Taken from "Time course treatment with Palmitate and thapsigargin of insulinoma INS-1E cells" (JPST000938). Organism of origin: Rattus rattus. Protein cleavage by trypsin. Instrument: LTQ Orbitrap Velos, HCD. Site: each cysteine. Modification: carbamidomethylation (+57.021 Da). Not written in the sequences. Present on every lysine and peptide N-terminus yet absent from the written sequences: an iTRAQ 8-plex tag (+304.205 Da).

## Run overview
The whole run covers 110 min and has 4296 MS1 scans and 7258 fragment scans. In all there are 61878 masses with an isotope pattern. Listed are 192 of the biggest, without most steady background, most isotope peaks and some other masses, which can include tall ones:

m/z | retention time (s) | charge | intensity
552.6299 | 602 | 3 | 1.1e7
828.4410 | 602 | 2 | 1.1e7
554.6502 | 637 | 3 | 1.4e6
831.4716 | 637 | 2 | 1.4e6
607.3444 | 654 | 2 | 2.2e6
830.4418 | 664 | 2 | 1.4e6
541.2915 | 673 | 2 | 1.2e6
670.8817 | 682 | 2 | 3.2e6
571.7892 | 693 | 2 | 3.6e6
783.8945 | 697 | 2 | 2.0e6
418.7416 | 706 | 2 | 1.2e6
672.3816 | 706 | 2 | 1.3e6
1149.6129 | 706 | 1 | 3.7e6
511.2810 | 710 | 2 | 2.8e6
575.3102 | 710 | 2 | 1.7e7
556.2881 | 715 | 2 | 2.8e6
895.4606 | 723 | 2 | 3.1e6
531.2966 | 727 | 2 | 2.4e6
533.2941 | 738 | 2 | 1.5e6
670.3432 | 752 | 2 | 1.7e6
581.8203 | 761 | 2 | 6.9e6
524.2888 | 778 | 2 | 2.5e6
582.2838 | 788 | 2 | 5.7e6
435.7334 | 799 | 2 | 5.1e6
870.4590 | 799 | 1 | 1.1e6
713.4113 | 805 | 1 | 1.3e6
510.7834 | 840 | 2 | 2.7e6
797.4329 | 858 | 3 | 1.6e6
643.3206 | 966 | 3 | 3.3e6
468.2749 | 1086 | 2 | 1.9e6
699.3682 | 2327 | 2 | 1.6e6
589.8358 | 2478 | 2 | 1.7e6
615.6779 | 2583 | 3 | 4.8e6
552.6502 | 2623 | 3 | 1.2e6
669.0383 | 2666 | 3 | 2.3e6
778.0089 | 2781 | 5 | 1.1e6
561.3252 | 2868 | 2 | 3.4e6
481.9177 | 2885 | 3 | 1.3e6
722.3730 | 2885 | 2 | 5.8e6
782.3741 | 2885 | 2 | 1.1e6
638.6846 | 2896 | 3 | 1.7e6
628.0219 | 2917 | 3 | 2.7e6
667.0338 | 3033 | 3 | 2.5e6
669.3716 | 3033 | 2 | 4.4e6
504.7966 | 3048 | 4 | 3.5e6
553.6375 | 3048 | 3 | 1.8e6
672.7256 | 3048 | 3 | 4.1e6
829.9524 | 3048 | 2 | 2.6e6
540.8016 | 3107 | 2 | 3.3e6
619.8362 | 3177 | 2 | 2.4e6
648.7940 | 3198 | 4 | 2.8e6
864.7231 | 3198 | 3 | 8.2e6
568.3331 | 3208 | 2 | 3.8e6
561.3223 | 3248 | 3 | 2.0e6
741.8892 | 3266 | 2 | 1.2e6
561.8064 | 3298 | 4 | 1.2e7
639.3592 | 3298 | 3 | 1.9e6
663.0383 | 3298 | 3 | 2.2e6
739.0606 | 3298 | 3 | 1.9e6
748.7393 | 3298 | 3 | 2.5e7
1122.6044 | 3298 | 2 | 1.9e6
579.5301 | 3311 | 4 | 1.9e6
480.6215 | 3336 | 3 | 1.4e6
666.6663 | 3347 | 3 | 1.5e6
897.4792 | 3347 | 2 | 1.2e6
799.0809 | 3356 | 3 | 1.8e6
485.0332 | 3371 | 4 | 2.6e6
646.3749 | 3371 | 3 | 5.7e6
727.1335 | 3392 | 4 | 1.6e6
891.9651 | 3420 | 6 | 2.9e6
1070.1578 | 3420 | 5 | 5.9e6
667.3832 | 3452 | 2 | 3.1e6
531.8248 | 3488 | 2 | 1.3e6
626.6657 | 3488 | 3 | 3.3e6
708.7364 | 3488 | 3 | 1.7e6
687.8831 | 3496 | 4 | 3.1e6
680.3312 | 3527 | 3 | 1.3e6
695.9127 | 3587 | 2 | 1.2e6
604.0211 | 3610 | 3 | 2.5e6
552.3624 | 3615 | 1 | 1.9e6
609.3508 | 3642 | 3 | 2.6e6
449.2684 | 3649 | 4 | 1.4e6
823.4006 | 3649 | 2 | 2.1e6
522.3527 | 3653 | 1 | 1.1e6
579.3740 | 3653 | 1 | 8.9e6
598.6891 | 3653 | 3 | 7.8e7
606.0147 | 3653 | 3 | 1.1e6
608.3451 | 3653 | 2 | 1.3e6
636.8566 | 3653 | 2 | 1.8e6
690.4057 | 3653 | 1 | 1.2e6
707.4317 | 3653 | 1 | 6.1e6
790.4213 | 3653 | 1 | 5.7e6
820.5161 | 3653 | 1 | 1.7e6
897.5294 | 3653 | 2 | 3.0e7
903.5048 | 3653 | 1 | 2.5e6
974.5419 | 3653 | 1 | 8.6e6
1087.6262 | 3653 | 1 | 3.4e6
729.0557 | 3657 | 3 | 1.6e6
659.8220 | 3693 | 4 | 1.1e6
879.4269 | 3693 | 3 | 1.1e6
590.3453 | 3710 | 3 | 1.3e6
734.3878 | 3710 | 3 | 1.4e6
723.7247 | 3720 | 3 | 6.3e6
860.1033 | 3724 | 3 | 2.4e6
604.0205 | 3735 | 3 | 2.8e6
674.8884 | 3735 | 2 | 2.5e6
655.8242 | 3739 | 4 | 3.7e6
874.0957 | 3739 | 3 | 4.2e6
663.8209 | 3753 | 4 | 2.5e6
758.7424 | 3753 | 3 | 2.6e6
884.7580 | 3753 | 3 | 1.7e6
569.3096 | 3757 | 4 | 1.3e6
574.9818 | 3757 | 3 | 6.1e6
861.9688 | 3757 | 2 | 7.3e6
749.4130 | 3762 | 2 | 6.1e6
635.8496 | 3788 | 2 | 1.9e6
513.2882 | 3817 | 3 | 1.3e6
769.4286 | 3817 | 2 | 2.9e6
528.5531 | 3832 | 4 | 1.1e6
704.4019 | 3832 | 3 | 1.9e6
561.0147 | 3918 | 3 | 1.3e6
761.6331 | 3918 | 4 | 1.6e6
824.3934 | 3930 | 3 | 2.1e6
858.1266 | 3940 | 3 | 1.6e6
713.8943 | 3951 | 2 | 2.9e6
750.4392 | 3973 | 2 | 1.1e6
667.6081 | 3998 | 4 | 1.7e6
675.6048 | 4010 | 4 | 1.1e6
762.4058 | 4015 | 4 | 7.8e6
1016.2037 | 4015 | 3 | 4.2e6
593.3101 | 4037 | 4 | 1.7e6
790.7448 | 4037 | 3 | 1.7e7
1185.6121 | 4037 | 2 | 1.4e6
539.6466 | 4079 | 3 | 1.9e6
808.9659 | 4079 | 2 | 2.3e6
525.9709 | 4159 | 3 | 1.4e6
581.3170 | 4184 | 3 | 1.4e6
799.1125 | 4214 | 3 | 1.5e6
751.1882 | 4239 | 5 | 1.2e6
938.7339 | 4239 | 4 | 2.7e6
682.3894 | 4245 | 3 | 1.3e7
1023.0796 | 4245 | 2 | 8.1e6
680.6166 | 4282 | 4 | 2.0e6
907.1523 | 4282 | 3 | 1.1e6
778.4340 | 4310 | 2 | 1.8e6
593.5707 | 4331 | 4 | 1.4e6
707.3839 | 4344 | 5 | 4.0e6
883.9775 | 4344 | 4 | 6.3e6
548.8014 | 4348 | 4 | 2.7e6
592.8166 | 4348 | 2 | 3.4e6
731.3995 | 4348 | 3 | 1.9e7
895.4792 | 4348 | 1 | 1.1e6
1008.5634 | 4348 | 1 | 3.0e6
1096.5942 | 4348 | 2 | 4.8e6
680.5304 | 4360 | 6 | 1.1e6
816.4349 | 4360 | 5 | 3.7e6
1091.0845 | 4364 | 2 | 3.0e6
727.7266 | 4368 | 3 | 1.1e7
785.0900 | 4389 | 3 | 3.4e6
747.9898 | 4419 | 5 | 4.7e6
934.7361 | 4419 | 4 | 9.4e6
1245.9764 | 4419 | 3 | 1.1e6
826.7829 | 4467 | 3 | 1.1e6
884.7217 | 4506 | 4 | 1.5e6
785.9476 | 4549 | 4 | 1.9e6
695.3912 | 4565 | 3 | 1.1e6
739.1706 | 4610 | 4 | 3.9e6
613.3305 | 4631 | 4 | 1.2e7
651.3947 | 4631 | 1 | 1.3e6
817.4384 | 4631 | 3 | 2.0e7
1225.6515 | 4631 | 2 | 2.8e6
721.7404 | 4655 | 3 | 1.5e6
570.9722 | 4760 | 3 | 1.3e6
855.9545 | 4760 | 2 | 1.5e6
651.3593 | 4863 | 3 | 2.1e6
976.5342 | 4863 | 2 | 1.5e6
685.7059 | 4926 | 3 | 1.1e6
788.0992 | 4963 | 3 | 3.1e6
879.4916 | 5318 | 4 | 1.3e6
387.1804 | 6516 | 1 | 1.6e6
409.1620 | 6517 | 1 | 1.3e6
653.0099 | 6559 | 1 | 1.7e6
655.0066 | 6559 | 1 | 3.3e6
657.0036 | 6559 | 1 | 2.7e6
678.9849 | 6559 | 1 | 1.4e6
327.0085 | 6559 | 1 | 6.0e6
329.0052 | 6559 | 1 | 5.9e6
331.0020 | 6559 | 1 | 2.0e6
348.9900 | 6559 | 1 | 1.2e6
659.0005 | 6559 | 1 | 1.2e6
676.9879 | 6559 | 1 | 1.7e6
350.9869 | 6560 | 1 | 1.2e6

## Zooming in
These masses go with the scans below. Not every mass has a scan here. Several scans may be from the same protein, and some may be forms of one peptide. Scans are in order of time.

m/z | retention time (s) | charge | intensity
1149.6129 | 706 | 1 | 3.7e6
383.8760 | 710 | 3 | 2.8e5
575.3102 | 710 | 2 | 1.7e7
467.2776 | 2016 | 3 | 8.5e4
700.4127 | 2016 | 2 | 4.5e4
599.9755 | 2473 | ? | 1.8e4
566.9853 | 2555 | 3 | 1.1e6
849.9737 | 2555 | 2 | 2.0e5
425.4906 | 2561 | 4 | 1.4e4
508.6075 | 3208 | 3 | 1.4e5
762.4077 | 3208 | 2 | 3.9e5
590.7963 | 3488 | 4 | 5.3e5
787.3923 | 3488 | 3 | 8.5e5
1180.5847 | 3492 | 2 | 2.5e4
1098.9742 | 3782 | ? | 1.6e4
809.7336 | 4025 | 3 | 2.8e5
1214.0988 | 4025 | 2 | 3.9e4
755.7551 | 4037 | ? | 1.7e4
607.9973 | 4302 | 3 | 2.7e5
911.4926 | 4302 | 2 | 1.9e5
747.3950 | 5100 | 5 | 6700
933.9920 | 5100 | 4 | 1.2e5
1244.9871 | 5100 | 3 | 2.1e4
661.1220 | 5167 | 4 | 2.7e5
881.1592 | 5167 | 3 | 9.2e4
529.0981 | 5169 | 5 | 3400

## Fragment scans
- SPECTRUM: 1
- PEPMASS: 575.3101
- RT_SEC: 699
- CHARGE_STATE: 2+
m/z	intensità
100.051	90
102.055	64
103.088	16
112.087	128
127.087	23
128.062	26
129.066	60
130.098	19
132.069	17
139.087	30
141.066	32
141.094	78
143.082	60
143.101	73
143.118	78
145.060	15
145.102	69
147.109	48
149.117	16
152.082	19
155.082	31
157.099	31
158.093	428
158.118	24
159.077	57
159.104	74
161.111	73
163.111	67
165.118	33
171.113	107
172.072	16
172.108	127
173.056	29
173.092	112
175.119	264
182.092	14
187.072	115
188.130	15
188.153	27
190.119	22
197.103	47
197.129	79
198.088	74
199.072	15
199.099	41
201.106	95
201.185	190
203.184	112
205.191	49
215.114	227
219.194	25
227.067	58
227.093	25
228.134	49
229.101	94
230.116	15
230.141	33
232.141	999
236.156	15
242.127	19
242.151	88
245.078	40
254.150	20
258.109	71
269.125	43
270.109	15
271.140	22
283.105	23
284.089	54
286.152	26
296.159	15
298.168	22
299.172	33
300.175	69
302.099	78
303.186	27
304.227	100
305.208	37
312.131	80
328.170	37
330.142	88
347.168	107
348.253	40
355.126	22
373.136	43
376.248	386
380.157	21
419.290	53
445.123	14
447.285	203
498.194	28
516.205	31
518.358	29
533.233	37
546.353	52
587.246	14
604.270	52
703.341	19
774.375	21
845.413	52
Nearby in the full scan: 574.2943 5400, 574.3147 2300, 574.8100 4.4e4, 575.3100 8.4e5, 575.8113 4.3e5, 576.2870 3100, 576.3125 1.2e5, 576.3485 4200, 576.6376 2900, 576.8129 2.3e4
Top candidate: AAVAGEDGR
ID confidence: very strong, 99%
From: Heterogeneous nuclear ribonucleoprotein C (Hnrnpc, G3V9R8, Rattus norvegicus)
Assigned peaks:
232.141	y2
158.093	y1-NH3
376.248	b1
175.119	y1
215.114	y2-NH3
447.285	b2
112.087	immonium R-NH3
187.072	int. GE
171.113	int. AV
347.168	y3
330.142	y3-NH3
242.151	int. AVA
302.099	int. GED
143.118	int. AV-CO
258.109	int. AGE
102.055	immonium E
129.066	int. AG
227.067	int. ED-H2O
159.077	int. GE-CO
284.089	int. GED-H2O
419.290	a2
604.270	y6
546.353	b3
228.134	int. VAG
373.136	int. AGED
348.253	a1
245.078	int. ED
533.233	y5
305.208	tag ion
299.172	int. AVAG
516.205	y5-NH3
173.056	int. DG
518.358	a3
774.375	y8
703.341	y7
145.060	int. DG-CO
587.246	y6-NH3

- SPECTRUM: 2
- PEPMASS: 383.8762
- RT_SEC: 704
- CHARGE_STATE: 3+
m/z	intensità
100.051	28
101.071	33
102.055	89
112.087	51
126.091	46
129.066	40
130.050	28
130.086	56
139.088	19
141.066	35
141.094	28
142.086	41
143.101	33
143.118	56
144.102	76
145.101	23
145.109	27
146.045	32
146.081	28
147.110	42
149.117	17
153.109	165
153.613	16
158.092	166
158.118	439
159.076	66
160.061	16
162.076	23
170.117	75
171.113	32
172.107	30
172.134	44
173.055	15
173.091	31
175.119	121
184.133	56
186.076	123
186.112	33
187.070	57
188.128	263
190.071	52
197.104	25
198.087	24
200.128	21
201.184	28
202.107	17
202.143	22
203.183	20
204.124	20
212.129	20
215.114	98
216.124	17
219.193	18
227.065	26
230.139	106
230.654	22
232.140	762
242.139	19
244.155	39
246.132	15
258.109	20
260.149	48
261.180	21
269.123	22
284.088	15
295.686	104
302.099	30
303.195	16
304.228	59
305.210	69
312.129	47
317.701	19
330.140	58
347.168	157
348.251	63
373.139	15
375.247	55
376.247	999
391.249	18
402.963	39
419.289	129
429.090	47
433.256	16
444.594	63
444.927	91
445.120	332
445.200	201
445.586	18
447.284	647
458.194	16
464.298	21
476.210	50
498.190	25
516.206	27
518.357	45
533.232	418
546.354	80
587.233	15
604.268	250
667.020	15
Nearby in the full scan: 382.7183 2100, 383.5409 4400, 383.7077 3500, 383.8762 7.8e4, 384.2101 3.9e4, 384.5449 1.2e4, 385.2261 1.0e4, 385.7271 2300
The same neutral mass as scan 1, at another charge and at about the same time. Shared peaks include scan 1's b1, b2, b3, y1, y2, y3, y5 and y6.
Top candidate: AAVAGEDGR
ID confidence: very strong, 99%
From: Heterogeneous nuclear ribonucleoprotein C (Hnrnpc, G3V9R8, Rattus norvegicus)
Assigned peaks:
376.247	b1
232.140	y2
447.284	b2
533.232	y5
604.268	y6
158.092	y1-NH3
347.168	y3
419.289	a2
175.119	y1
215.114	y2-NH3
102.055	immonium E
546.354	b3
305.210	tag ion
159.076	int. GE-CO
348.251	a1
330.140	y3-NH3
187.070	int. GE
143.118	int. AV-CO
112.087	immonium R-NH3
476.210	y4
518.357	a3
129.066	int. AG
101.071	int. AG-CO
171.113	int. AV
302.099	int. GED
516.206	y5-NH3
258.109	int. AGE
458.194	y4-H2O
284.088	int. GED-H2O
373.139	int. AGED
173.055	int. DG

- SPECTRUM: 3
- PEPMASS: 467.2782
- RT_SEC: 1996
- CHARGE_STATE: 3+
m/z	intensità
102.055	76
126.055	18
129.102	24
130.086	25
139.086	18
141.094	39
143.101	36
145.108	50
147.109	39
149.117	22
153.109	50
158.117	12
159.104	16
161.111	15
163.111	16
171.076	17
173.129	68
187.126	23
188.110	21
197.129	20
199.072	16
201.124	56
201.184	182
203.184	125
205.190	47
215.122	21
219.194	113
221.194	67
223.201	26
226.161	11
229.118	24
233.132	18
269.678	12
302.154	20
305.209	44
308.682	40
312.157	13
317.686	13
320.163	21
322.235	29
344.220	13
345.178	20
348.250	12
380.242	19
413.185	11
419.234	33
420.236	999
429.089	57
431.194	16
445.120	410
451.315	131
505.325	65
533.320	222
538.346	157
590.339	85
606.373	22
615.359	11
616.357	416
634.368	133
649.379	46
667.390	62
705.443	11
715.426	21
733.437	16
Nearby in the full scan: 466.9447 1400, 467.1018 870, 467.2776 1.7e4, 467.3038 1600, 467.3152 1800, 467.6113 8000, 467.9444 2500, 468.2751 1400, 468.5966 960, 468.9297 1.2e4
Top candidate: DITVESK
ID confidence: strong, 90%
From: Translin-associated protein X (Tsnax, Q9JHB5, Rattus norvegicus)
Assigned peaks:
420.236	b1
616.357	b3-H2O
533.320	b2
538.346	y2
634.368	b3
451.315	y1
102.055	immonium E
173.129	int. TV-CO
505.325	a2
667.390	y3
201.124	int. TV
649.379	y3-H2O
305.209	tag ion
229.118	int. VE
606.373	a3
715.426	b4-H2O
733.437	b4
269.678	y2 2+
705.443	a4
226.161	y1 2+

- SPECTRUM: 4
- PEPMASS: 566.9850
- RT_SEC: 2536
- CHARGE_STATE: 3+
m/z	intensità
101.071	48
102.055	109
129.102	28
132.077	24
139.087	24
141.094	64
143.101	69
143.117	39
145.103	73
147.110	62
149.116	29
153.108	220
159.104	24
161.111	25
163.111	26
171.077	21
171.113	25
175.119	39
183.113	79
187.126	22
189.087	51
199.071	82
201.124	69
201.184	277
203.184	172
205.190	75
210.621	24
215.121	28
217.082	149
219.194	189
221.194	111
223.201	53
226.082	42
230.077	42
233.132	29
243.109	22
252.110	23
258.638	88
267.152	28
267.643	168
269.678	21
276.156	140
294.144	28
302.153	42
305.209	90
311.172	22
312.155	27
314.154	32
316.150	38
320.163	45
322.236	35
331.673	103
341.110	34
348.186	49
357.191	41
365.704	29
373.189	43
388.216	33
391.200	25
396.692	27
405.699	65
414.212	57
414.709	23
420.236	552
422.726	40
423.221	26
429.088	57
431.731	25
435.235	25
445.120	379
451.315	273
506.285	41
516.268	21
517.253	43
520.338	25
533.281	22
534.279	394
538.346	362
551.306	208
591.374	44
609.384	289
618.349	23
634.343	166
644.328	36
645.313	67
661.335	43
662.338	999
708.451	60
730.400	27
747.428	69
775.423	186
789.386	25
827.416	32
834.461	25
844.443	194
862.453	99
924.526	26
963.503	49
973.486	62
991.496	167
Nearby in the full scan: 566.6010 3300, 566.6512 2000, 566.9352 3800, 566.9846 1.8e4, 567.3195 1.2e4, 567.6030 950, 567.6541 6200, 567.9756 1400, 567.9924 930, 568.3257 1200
Top candidate: DNQLSEVASK
ID confidence: very strong, 99%
From: Nucleolar and coiled-body phosphoprotein 1 (Nolc1, P41777, Rattus norvegicus)
Assigned peaks:
662.338	b3
420.236	b1
534.279	b2
538.346	y2
609.384	y3
451.315	y1
844.443	b5-H2O
775.423	b4
991.496	b6
634.343	a3
217.082	int. SE
102.055	immonium E
862.453	b5
305.209	tag ion
199.071	int. SE-H2O
183.113	int. LS-H2O
747.428	a4
201.124	int. LS
645.313	b3-NH3
973.486	b6-H2O
708.451	y4
189.087	int. SE-CO
963.503	a6
101.071	immonium Q
591.374	y3-H2O
517.253	b2-NH3
506.285	a2
143.117	int. VA-CO
316.150	int. SEV
644.328	b3-H2O
924.526	y6
520.338	y2-H2O
171.113	int. VA
834.461	a5
243.109	int. NQ
269.678	y2 2+
516.268	b2-H2O

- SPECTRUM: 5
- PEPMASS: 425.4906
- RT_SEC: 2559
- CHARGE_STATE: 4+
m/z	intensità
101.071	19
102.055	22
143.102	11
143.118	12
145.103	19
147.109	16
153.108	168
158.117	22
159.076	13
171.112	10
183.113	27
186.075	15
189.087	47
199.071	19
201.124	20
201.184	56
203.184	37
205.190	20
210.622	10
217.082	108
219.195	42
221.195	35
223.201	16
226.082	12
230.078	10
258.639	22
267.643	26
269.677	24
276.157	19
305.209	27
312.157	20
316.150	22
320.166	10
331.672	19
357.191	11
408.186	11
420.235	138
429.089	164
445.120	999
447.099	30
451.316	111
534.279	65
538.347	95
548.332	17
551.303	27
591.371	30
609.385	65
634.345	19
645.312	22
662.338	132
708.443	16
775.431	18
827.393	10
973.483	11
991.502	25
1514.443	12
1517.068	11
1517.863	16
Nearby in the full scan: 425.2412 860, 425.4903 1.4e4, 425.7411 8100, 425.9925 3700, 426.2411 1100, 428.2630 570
Same neutral mass as scan 4, at another charge and at about the same time. Recurring here: scan 4's b2, b3, b4, b6, y1, y2, y2 2+ and y3.
Top candidate: DNQLSEVASK
ID confidence: very strong, 99%
From: Nucleolar and coiled-body phosphoprotein 1 (Nolc1, P41777, Rattus norvegicus)
Assigned peaks:
420.235	b1
662.338	b3
451.316	y1
538.347	y2
534.279	b2
609.385	y3
591.371	y3-H2O
305.209	tag ion
991.502	b6
269.677	y2 2+
102.055	immonium E
316.150	int. SEV
645.312	b3-NH3
101.071	immonium Q
634.345	a3
775.431	b4
973.483	b6-H2O

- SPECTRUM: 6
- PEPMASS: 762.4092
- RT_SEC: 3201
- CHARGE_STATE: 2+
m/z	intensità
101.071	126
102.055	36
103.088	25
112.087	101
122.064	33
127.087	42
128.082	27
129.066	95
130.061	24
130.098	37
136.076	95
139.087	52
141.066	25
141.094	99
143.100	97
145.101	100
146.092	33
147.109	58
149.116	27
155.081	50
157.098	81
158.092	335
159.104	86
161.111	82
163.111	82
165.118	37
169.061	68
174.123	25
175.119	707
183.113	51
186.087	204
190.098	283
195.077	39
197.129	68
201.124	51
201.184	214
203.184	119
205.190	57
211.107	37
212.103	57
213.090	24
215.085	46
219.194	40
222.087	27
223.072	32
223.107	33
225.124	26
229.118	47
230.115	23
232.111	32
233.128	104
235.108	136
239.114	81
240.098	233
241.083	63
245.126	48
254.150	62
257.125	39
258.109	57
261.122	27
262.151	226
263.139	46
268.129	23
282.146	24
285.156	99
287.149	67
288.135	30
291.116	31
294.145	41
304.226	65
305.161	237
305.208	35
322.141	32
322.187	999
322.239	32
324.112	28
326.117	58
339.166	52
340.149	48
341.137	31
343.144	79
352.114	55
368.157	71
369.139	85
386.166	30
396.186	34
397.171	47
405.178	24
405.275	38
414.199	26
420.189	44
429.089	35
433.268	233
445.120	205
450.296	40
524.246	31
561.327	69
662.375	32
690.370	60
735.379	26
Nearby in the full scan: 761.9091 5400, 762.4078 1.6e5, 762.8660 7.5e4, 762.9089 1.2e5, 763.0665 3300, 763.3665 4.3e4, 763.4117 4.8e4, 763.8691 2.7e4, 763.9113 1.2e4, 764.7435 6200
Top candidate: QQEVGQLDFR
ID confidence: very strong, 99%
From: Myosin light chain kinase, smooth muscle (Mylk, D3ZFU9, Rattus norvegicus)
Assigned peaks:
322.187	y2
175.119	y1
158.092	y1-NH3
305.161	y2-NH3
433.268	b1
101.071	immonium Q
112.087	immonium R-NH3
285.156	int. VGQ
561.327	b2
690.370	b3
420.189	y3-NH3
405.275	a1
102.055	immonium E
305.208	tag ion
662.375	a3
414.199	int. QEVG
735.379	y6

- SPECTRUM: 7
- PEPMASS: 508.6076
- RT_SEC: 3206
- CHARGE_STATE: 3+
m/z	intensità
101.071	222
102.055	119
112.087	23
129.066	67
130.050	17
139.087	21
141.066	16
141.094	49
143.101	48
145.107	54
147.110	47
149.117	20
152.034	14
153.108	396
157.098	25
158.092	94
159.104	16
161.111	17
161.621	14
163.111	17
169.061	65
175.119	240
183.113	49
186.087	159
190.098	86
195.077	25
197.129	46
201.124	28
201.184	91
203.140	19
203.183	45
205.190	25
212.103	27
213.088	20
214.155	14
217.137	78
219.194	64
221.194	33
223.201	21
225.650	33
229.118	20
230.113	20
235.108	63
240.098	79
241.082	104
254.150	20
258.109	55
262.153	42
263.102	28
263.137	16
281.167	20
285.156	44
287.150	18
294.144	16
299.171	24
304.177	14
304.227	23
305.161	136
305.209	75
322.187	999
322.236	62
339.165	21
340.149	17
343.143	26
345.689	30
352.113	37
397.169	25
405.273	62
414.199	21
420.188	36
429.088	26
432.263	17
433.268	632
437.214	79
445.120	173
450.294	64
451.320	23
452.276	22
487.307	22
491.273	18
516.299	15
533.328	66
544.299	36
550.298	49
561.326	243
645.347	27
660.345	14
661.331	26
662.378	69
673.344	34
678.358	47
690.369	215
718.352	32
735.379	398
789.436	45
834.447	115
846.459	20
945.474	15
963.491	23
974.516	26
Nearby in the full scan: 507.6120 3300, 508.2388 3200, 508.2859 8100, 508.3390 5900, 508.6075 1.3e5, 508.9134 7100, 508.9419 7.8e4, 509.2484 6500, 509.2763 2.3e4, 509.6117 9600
The same neutral mass as scan 6, in a different charge state and at about the same time. Shared peaks include scan 6's b1, b2, b3, y1, y2 and y6.
Top candidate: QQEVGQLDFR
ID confidence: very strong, 99%
From: Myosin light chain kinase, smooth muscle (Mylk, D3ZFU9, Rattus norvegicus)
Assigned peaks:
322.187	y2
433.268	b1
735.379	y6
561.326	b2
175.119	y1
101.071	immonium Q
690.369	b3
186.087	int. GQ
305.161	y2-NH3
102.055	immonium E
834.447	y7
158.092	y1-NH3
240.098	int. QE-H2O
437.214	y3
305.209	tag ion
662.378	a3
235.108	int. DF-CO
405.273	a1
258.109	int. QE
550.298	y4
678.358	y5
789.436	b4
285.156	int. VGQ
420.188	y3-NH3
544.299	b2-NH3
673.344	b3-NH3
718.352	y6-NH3
263.102	int. DF
201.124	int. EV-CO
974.516	b6
661.331	y5-NH3
157.098	int. VG
299.171	int. GQL
112.087	immonium R-NH3
963.491	y8
414.199	int. QEVG
229.118	int. EV
230.113	int. QE-CO
846.459	b5
945.474	y8-H2O
304.177	y2-H2O
660.345	y5-H2O

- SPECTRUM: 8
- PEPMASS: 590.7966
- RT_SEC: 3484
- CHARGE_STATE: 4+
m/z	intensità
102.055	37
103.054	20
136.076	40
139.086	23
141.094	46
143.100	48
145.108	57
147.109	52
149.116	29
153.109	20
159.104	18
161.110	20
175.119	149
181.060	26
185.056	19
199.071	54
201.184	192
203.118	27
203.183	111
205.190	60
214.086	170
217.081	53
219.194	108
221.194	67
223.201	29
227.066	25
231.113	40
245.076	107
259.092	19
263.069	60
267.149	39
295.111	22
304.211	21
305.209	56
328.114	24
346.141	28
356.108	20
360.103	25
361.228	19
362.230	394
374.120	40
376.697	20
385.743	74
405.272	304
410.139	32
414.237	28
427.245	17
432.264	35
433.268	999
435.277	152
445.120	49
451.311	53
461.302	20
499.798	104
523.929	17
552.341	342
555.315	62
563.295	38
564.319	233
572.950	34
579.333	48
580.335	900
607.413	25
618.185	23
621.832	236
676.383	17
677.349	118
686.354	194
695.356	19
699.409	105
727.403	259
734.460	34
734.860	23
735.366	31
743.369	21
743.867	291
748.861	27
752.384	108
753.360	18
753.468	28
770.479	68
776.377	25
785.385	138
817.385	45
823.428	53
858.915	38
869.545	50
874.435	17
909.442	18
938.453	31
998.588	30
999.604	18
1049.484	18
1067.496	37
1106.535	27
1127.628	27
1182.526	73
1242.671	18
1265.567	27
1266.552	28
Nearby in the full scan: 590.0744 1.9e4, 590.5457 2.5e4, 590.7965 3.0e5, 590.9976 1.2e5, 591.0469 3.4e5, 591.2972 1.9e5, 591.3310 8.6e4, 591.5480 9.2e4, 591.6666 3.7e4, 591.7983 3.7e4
Top candidate: GAFFM[Oxidation]DEDEEVYKR
ID confidence: very strong, 99%
From: Microfibrillar-associated protein 1A (Mfap1a, D4ACM9, Rattus norvegicus)
Assigned peaks:
433.268	b2
580.335	b3
362.230	b1
552.341	a3
405.272	a2
743.867	y9 2+
727.403	b4
621.832	y7 2+
564.319	y6 2+
686.354	y8 2+
435.277	y4 2+
175.119	y1
785.385	y10-CH4SO 2+
677.349	y8-H2O 2+
245.076	int. DE
699.409	a4
499.798	y5 2+
385.743	y3 2+
770.479	y3
555.315	y6-H2O 2+
263.069	int. M[Oxidation]D
305.209	tag ion
217.081	int. DE-CO
869.545	y4
817.385	y10 2+
136.076	immonium Y
374.120	int. EDE
102.055	immonium E
410.139	int. FM[Oxidation]D
735.366	y9-H2O 2+ isotope
998.588	y5
1127.628	y6
360.103	int. DED
227.066	int. DE-H2O
607.413	y2
734.860	y9-H2O 2+
295.111	int. FM[Oxidation]
304.211	y2 2+
356.108	int. EDE-H2O
259.092	int. EE
1242.671	y7
999.604	y5 isotope
874.435	b5

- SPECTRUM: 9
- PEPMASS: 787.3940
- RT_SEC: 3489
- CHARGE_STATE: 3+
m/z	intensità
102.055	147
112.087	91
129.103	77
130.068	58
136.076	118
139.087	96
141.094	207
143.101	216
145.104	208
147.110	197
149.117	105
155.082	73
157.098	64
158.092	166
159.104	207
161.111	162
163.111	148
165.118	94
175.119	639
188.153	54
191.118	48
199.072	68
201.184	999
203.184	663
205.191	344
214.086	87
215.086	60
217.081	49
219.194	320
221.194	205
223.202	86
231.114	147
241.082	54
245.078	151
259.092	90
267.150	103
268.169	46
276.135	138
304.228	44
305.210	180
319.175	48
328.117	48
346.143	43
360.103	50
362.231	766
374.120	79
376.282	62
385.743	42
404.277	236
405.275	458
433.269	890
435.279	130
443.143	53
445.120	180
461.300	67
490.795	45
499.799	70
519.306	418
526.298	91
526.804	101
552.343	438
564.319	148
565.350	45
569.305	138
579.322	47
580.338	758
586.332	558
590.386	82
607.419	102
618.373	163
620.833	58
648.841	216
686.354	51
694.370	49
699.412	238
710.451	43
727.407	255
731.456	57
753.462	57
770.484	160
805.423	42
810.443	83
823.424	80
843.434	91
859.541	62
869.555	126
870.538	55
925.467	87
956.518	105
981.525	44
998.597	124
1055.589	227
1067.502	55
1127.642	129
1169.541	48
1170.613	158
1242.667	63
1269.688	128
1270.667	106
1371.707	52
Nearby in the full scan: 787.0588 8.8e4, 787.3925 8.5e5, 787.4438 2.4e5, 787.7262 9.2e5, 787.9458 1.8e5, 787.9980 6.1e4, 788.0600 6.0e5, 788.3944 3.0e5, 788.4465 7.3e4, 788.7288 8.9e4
The same neutral mass as scan 8, at another charge and at about the same time. Shared peaks include that scan's y4, y4 2+, y5, y5 2+, y6, y6 2+, y7 and y8 2+.
Top candidate: GAFFM[Oxidation]DEDEEVYKR
ID confidence: very strong, 99%
From: Microfibrillar-associated protein 1A (Mfap1a, D4ACM9, Rattus norvegicus)
Assigned peaks:
433.269	b2
362.231	b1
580.338	b3
175.119	y1
405.275	a2
552.343	a3
727.407	b4
699.412	a4
305.210	tag ion
158.092	y1-NH3
770.484	y3
564.319	y6 2+
102.055	immonium E
435.279	y4 2+
1127.642	y6
869.555	y4
998.597	y5
136.076	immonium Y
607.419	y2
112.087	immonium R-NH3
925.467	b6-CH4SO
810.443	b5-CH4SO
590.386	y2-NH3
374.120	int. EDE
499.799	y5 2+
1242.667	y7
753.462	y3-NH3
1371.707	y8
686.354	y8 2+
360.103	int. DED
1169.541	b8-CH4SO
490.795	y5-H2O 2+
385.743	y3 2+
Likely co-fragmented peptide: VDVIQEPGLSGR/2 at m/z 787.44, with y3 319.175, b2 519.306, y6 586.332, b3 618.373, b4 731.456, y8 843.434, y9 956.518, y10 1055.589, y11 1170.613

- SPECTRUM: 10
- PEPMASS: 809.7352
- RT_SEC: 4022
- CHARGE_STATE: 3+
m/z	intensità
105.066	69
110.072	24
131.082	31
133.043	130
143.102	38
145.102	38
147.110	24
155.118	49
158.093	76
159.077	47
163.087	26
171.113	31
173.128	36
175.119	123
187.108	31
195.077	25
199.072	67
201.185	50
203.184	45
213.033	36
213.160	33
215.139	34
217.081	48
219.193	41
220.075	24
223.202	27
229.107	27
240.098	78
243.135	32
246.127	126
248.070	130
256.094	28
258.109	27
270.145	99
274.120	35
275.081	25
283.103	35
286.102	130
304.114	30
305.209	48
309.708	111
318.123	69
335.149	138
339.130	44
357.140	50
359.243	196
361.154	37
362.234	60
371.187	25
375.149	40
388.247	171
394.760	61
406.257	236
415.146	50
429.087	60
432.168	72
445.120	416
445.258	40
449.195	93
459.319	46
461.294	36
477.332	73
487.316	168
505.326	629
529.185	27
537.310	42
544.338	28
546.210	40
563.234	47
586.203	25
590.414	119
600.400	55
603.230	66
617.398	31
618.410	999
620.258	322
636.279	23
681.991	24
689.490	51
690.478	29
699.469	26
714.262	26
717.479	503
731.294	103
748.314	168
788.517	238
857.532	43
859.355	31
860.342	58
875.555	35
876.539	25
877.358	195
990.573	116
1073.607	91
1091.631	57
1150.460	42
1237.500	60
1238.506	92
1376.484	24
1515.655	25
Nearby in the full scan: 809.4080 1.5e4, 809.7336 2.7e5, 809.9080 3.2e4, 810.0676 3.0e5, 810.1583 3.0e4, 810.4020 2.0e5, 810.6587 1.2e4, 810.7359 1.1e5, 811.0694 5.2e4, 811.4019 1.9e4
Top candidate: TVLVASDTVSCLEQGNNCR
ID confidence: very strong, 99%
From: Kinesin family member 4A (Kif4a, E9PSJ3, Rattus norvegicus)
Assigned peaks:
618.410	b3
505.326	b2
717.479	b4
620.258	y5
788.517	b5
406.257	b1
877.358	y7
748.314	y6
487.316	b2-H2O
335.149	y2
248.070	int. SC
286.102	int. SDT-H2O
133.043	immonium C(cam)
246.127	int. CL-CO
175.119	y1
590.414	a3
990.573	b7
731.294	y6-NH3
449.195	y3
1073.607	b8-H2O
240.098	int. EQ-H2O
158.093	y1-NH3
477.332	a2
432.168	y3-NH3
318.123	y2-NH3
199.072	int. DT-H2O
603.230	y5-NH3
1237.500	y10
860.342	y7-NH3
1091.631	b8
600.400	b3-H2O
689.490	a4
305.209	tag ion
217.081	int. DT
159.077	int. AS
563.234	y4
857.532	b6-H2O
1150.460	y9
546.210	y4-NH3
375.149	int. ASDT
361.154	int. SCL
274.120	int. CL
875.555	b6
215.139	int. LE-CO
213.160	int. VL
243.135	int. LE
171.113	int. VA
187.108	int. VS
859.355	y7-H2O
131.082	int. AS-CO
304.114	int. SDT
258.109	int. EQ
699.469	b4-H2O
275.081	int. NC
371.187	int. LEQ
220.075	int. SC-CO

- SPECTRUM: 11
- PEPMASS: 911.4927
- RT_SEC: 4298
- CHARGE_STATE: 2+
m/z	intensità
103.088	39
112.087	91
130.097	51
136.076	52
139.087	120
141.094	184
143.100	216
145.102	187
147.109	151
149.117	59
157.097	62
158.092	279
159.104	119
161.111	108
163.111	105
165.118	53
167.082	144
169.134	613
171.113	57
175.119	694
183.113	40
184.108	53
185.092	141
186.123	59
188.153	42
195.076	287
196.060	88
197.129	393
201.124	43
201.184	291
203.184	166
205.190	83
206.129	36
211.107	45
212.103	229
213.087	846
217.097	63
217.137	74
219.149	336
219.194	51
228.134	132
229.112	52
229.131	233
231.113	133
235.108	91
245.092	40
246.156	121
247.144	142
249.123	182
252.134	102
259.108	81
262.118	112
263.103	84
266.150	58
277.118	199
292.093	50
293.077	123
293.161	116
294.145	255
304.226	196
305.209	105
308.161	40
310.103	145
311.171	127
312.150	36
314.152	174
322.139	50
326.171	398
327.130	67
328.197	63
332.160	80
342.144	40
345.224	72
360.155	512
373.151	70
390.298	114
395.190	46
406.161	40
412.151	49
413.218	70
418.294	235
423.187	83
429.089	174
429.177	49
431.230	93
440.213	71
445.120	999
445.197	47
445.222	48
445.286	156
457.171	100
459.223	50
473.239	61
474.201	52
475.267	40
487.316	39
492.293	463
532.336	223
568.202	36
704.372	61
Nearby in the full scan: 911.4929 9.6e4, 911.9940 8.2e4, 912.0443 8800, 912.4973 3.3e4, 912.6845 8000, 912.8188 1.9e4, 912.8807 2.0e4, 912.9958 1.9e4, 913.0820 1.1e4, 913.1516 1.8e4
Top candidate: INPVEFNPDFVAR
ID confidence: very strong, 99%
From: Multifunctional methyltransferase subunit TRM112-like protein (Trmt112, B2RYS9, Rattus norvegicus)
Assigned peaks:
175.119	y1
492.293	y4
158.092	y1-NH3
418.294	b1
229.131	y2-NH3
532.336	b2
246.156	y2
390.298	a1
305.209	tag ion
112.087	immonium R-NH3
345.224	y3
328.197	y3-NH3
704.372	y6
475.267	y4-NH3

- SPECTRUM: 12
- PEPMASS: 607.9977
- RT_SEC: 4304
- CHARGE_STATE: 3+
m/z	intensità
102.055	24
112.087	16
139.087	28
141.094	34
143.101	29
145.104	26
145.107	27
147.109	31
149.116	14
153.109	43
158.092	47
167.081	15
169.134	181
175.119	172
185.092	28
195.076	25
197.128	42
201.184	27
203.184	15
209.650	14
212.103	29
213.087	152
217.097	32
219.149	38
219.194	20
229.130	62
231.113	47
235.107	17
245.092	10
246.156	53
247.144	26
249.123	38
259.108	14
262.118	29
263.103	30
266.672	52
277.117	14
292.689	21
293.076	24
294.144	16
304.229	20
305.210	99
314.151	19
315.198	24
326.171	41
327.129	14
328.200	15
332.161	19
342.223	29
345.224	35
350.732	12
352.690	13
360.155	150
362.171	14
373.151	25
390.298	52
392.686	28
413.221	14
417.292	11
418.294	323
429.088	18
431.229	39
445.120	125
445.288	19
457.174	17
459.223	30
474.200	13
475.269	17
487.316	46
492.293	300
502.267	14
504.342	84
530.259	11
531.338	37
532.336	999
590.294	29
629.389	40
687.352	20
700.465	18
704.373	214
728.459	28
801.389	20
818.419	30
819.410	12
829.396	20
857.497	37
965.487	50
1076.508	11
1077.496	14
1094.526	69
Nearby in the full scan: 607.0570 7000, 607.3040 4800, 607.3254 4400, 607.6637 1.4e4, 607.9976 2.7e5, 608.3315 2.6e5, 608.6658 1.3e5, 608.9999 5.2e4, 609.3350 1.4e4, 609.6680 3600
The same neutral mass as scan 11, at another charge and at about the same time. Shared peaks include that scan's b1, b2, y1, y2, y3, y4 and y6.
Top candidate: INPVEFNPDFVAR
ID confidence: very strong, 99%
From: Multifunctional methyltransferase subunit TRM112-like protein (Trmt112, B2RYS9, Rattus norvegicus)
Assigned peaks:
532.336	b2
418.294	b1
492.293	y4
704.373	y6
169.134	int. PV-CO
175.119	y1
213.087	int. PD
360.155	int. PDF
305.210	tag ion
504.342	a2
1094.526	y9
229.130	y2-NH3
246.156	y2
390.298	a1
965.487	y8
158.092	y1-NH3
197.128	int. PV
326.171	int. PVE
629.389	b3
249.123	int. EF-CO
219.149	int. FV-CO
857.497	b5
345.224	y3
263.103	int. DF
818.419	y7
459.223	int. PDFV
212.103	int. NP
262.118	int. FN
590.294	y5-NH3
185.092	int. PD-CO
728.459	b4
247.144	int. FV
102.055	immonium E
801.389	y7-NH3
687.352	y6-NH3
700.465	a4
235.107	int. DF-CO
475.269	y4-NH3
112.087	immonium R-NH3
328.200	y3-NH3
259.108	int. EF-H2O
327.129	int. NPD
277.117	int. EF
362.171	int. DFV
1077.496	y9-NH3
474.200	int. FNPD
352.690	y6 2+
819.410	y7 isotope
1076.508	y9-H2O
530.259	int. PDFVA

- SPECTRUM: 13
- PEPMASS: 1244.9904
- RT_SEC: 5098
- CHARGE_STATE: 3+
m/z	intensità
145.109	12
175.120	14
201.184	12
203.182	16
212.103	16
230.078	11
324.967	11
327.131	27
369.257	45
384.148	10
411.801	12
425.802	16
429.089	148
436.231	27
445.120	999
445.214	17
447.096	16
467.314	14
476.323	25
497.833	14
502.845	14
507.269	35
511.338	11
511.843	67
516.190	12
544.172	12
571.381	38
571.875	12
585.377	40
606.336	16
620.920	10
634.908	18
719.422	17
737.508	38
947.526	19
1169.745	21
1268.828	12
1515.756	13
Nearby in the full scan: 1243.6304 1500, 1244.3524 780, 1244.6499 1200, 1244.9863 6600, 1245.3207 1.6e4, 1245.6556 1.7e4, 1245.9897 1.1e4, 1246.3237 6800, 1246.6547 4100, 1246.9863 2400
Top candidate: KITAFVPNDGCLNFIEENDEVLVAGFGR
ID confidence: strong, 90%
From: Small ribosomal subunit protein uS12 (Rps23, P62268, Rattus norvegicus)
Assigned peaks:
511.843	b4 2+
369.257	b1 2+
585.377	b5 2+
737.508	b1
507.269	y5
327.131	int. PND
436.231	y4
476.323	b3 2+
1169.745	b5
947.526	y9
634.908	b6 2+
719.422	y7
425.802	b2 2+
606.336	y6
467.314	b3-H2O 2+
175.120	y1
502.845	b4-H2O 2+
544.172	int. PNDGC
1268.828	b6
384.148	int. PNDG

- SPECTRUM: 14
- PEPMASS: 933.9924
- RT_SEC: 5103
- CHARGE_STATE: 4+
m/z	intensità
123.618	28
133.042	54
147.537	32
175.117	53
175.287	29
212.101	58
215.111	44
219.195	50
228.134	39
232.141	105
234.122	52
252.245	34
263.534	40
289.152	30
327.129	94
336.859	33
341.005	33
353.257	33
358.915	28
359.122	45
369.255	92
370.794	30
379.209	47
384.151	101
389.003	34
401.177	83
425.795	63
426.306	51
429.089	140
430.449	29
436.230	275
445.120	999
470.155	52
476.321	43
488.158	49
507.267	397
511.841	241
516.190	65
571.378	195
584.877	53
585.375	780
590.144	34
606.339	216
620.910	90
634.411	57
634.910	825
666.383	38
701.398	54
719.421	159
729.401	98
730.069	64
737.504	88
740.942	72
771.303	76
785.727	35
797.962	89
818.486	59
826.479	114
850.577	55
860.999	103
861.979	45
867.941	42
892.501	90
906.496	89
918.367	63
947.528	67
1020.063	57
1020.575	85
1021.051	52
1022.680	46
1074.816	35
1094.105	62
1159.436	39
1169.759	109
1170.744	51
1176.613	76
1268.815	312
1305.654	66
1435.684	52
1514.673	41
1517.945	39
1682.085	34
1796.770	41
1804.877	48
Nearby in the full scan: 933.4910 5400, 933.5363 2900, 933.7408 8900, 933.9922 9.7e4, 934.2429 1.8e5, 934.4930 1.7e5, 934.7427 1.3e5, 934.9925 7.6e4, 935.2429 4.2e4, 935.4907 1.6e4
Same neutral mass as scan 13, in a different charge state and at about the same time. The peaks in common include that scan's b6, b6 2+, y1, y4, y5, y6, y7 and y9.
Top candidate: KITAFVPNDGCLNFIEENDEVLVAGFGR
ID confidence: very strong, 99%
From: Small ribosomal subunit protein uS12 (Rps23, P62268, Rattus norvegicus)
Assigned peaks:
634.910	b6 2+
585.375	b5 2+
507.267	y5
1268.815	b6
436.230	y4
511.841	b4 2+
606.339	y6
719.421	y7
826.479	b10 2+
1169.759	b5
232.141	y2
384.151	int. PNDG
327.129	int. PND
369.255	b1 2+
797.962	b9 2+
906.496	b11 2+
737.504	b1
1020.575	b13 2+ isotope
1176.613	y11
947.528	y9
1305.654	y12
425.795	b2 2+
818.486	y8
212.101	int. PN
1020.063	b13 2+
850.577	b2
133.042	immonium C(cam)
175.117	y1
1170.744	b5 isotope
488.158	int. EEND
379.209	y3
1022.680	b4
359.122	int. END
215.111	y2-NH3
476.321	b3 2+
228.134	int. LN

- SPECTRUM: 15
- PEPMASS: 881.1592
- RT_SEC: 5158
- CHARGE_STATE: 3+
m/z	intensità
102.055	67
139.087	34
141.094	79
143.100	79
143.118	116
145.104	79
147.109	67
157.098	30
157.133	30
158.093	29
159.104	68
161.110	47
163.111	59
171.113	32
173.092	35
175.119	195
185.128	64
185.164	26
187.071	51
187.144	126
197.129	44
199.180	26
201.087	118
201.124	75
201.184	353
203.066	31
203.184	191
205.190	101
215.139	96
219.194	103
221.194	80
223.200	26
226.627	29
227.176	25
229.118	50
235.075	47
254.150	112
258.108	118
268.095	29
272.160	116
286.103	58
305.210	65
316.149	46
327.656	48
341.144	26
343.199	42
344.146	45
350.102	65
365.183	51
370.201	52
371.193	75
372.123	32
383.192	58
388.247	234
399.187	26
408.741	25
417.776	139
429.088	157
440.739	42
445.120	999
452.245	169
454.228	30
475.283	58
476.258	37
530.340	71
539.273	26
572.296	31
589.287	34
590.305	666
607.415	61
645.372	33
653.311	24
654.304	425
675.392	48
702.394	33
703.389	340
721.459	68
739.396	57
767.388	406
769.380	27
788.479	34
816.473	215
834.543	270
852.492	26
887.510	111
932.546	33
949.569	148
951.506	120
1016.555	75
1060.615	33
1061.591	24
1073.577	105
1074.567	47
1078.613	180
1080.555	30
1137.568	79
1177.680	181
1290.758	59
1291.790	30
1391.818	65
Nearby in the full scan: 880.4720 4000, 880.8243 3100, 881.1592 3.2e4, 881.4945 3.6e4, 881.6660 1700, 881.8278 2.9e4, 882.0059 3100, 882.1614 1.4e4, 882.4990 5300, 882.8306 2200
Top candidate: M[Oxidation]SDILAEGITIVEDINKR
ID confidence: very strong, 99%
From: Syntaxin-binding protein 2 (Stxbp2, Q62753, Rattus norvegicus)
Assigned peaks:
590.305	b3-CH4SO
654.304	b3
767.388	b4
703.389	b4-CH4SO
834.543	y4
816.473	b5-CH4SO
175.119	y1
1177.680	y7
1078.613	y6
452.245	b1
949.569	y5
417.776	y4 2+
951.506	b6
258.108	int. AEG
272.160	int. GIT
254.150	int. GIT-H2O
887.510	b6-CH4SO
1073.577	b8-CH4SO
1137.568	b8
1016.555	b7-CH4SO
371.193	int. LAEG
721.459	y3
102.055	immonium E
1391.818	y9
305.210	tag ion
607.415	y2
1290.758	y8
475.283	y5 2+
739.396	a4
1074.567	b8-CH4SO isotope
316.149	int. SDI
344.146	int. VED
1060.615	y6-H2O
932.546	y5-NH3
1080.555	b7
158.093	y1-NH3
539.273	b2
1061.591	y6-NH3

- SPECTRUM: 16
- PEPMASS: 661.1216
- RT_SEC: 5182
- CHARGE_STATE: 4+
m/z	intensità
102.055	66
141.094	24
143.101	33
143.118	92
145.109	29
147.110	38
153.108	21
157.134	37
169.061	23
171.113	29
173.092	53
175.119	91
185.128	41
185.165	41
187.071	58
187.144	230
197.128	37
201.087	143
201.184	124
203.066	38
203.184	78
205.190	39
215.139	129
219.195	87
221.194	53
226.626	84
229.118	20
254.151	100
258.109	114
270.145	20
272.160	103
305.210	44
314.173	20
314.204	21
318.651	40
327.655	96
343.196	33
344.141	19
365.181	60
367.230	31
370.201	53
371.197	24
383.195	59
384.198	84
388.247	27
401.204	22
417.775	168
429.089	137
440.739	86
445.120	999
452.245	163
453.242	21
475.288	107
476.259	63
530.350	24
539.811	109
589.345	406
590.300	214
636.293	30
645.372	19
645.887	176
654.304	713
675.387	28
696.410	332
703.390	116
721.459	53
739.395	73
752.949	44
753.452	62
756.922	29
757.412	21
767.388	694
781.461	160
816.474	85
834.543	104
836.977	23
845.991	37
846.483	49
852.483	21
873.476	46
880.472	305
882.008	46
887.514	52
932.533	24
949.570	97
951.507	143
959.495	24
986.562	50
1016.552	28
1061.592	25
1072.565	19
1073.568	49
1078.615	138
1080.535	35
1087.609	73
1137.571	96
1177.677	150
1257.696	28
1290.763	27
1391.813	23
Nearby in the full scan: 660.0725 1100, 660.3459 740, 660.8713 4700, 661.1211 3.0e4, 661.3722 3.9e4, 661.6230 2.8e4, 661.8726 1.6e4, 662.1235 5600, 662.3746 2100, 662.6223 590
Same neutral mass as scan 15, at another charge and at about the same time. The peaks in common include scan 15's y4, y4 2+, y5, y5 2+, y6, y7, y8 and y9.
Top candidate: M[Oxidation]SDILAEGITIVEDINKR
ID confidence: very strong, 99%
From: Syntaxin-binding protein 2 (Stxbp2, Q62753, Rattus norvegicus)
Assigned peaks:
654.304	b3
767.388	b4
589.345	y7 2+
696.410	y9 2+
880.472	b5
187.144	int. IT-CO
590.300	b3-CH4SO
645.887	y8 2+
417.775	y4 2+
452.245	b1
781.461	y11 2+
1177.677	y7
201.087	int. AE
951.507	b6
1078.615	y6
215.139	int. IT
703.390	b4-CH4SO
258.109	int. AEG
539.811	y6 2+
475.288	y5 2+
834.543	y4
272.160	int. GIT
254.151	int. GIT-H2O
949.570	y5
1137.571	b8
143.118	int. GI-CO
175.119	y1
816.474	b5-CH4SO
739.395	a4
102.055	immonium E
753.452	y10 2+ isotope
187.071	int. EG
173.092	int. AE-CO
721.459	y3
887.514	b6-CH4SO
846.483	y12 2+ isotope
1073.568	b8-CH4SO
305.210	tag ion
752.949	y10 2+
185.128	int. LA
203.066	int. SD
845.991	y12 2+
157.134	int. LA-CO
197.128	int. IT-H2O
636.293	b3-H2O
171.113	int. GI
1016.552	b7-CH4SO
1290.763	y8
1061.592	y6-NH3
371.197	int. LAEG
836.977	y12-H2O 2+
1391.813	y9
169.061	int. EG-H2O
401.204	int. EGIT
453.242	b1 isotope
852.483	a5
314.204	int. TIV
314.173	int. LAE
229.118	int. DI
344.141	int. VED

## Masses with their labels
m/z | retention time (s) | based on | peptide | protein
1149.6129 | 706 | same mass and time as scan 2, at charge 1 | AAVAGEDGR | Hnrnpc
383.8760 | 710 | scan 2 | AAVAGEDGR | Hnrnpc
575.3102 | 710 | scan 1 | AAVAGEDGR | Hnrnpc
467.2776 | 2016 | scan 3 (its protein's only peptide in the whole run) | DITVESK | Tsnax (rests on one peptide)
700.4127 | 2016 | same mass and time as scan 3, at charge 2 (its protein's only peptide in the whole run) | DITVESK | Tsnax (rests on one peptide)
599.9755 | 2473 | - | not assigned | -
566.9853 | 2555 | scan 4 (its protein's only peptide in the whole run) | DNQLSEVASK | Nolc1 (rests on one peptide)
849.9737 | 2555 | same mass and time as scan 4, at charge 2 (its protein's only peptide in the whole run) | DNQLSEVASK | Nolc1 (rests on one peptide)
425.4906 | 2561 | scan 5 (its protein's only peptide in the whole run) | DNQLSEVASK | Nolc1 (rests on one peptide)
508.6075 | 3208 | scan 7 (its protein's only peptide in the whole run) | QQEVGQLDFR | Mylk (rests on one peptide)
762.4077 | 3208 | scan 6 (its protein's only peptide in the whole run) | QQEVGQLDFR | Mylk (rests on one peptide)
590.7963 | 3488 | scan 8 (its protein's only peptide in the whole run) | GAFFM[Oxidation]DEDEEVYKR | Mfap1a (rests on one peptide)
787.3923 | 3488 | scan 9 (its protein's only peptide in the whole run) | GAFFM[Oxidation]DEDEEVYKR | Mfap1a (rests on one peptide)
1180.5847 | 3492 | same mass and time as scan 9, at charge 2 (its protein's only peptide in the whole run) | GAFFM[Oxidation]DEDEEVYKR | Mfap1a (rests on one peptide)
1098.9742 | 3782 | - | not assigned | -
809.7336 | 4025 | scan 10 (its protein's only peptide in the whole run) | TVLVASDTVSCLEQGNNCR | Kif4a (rests on one peptide)
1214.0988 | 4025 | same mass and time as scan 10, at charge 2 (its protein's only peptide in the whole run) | TVLVASDTVSCLEQGNNCR | Kif4a (rests on one peptide)
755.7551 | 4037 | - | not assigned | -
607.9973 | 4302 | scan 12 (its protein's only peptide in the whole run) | INPVEFNPDFVAR | Trmt112 (rests on one peptide)
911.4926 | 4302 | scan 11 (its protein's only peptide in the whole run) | INPVEFNPDFVAR | Trmt112 (rests on one peptide)
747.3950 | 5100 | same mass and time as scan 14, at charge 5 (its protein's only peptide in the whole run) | KITAFVPNDGCLNFIEENDEVLVAGFGR | Rps23 (rests on one peptide)
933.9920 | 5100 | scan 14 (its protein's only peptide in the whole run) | KITAFVPNDGCLNFIEENDEVLVAGFGR | Rps23 (rests on one peptide)
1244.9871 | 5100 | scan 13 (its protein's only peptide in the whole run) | KITAFVPNDGCLNFIEENDEVLVAGFGR | Rps23 (rests on one peptide)
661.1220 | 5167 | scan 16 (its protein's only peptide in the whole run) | M[Oxidation]SDILAEGITIVEDINKR | Stxbp2 (rests on one peptide)
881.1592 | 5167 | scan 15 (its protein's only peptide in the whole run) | M[Oxidation]SDILAEGITIVEDINKR | Stxbp2 (rests on one peptide)
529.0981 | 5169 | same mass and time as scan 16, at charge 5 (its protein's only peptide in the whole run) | M[Oxidation]SDILAEGITIVEDINKR | Stxbp2 (rests on one peptide)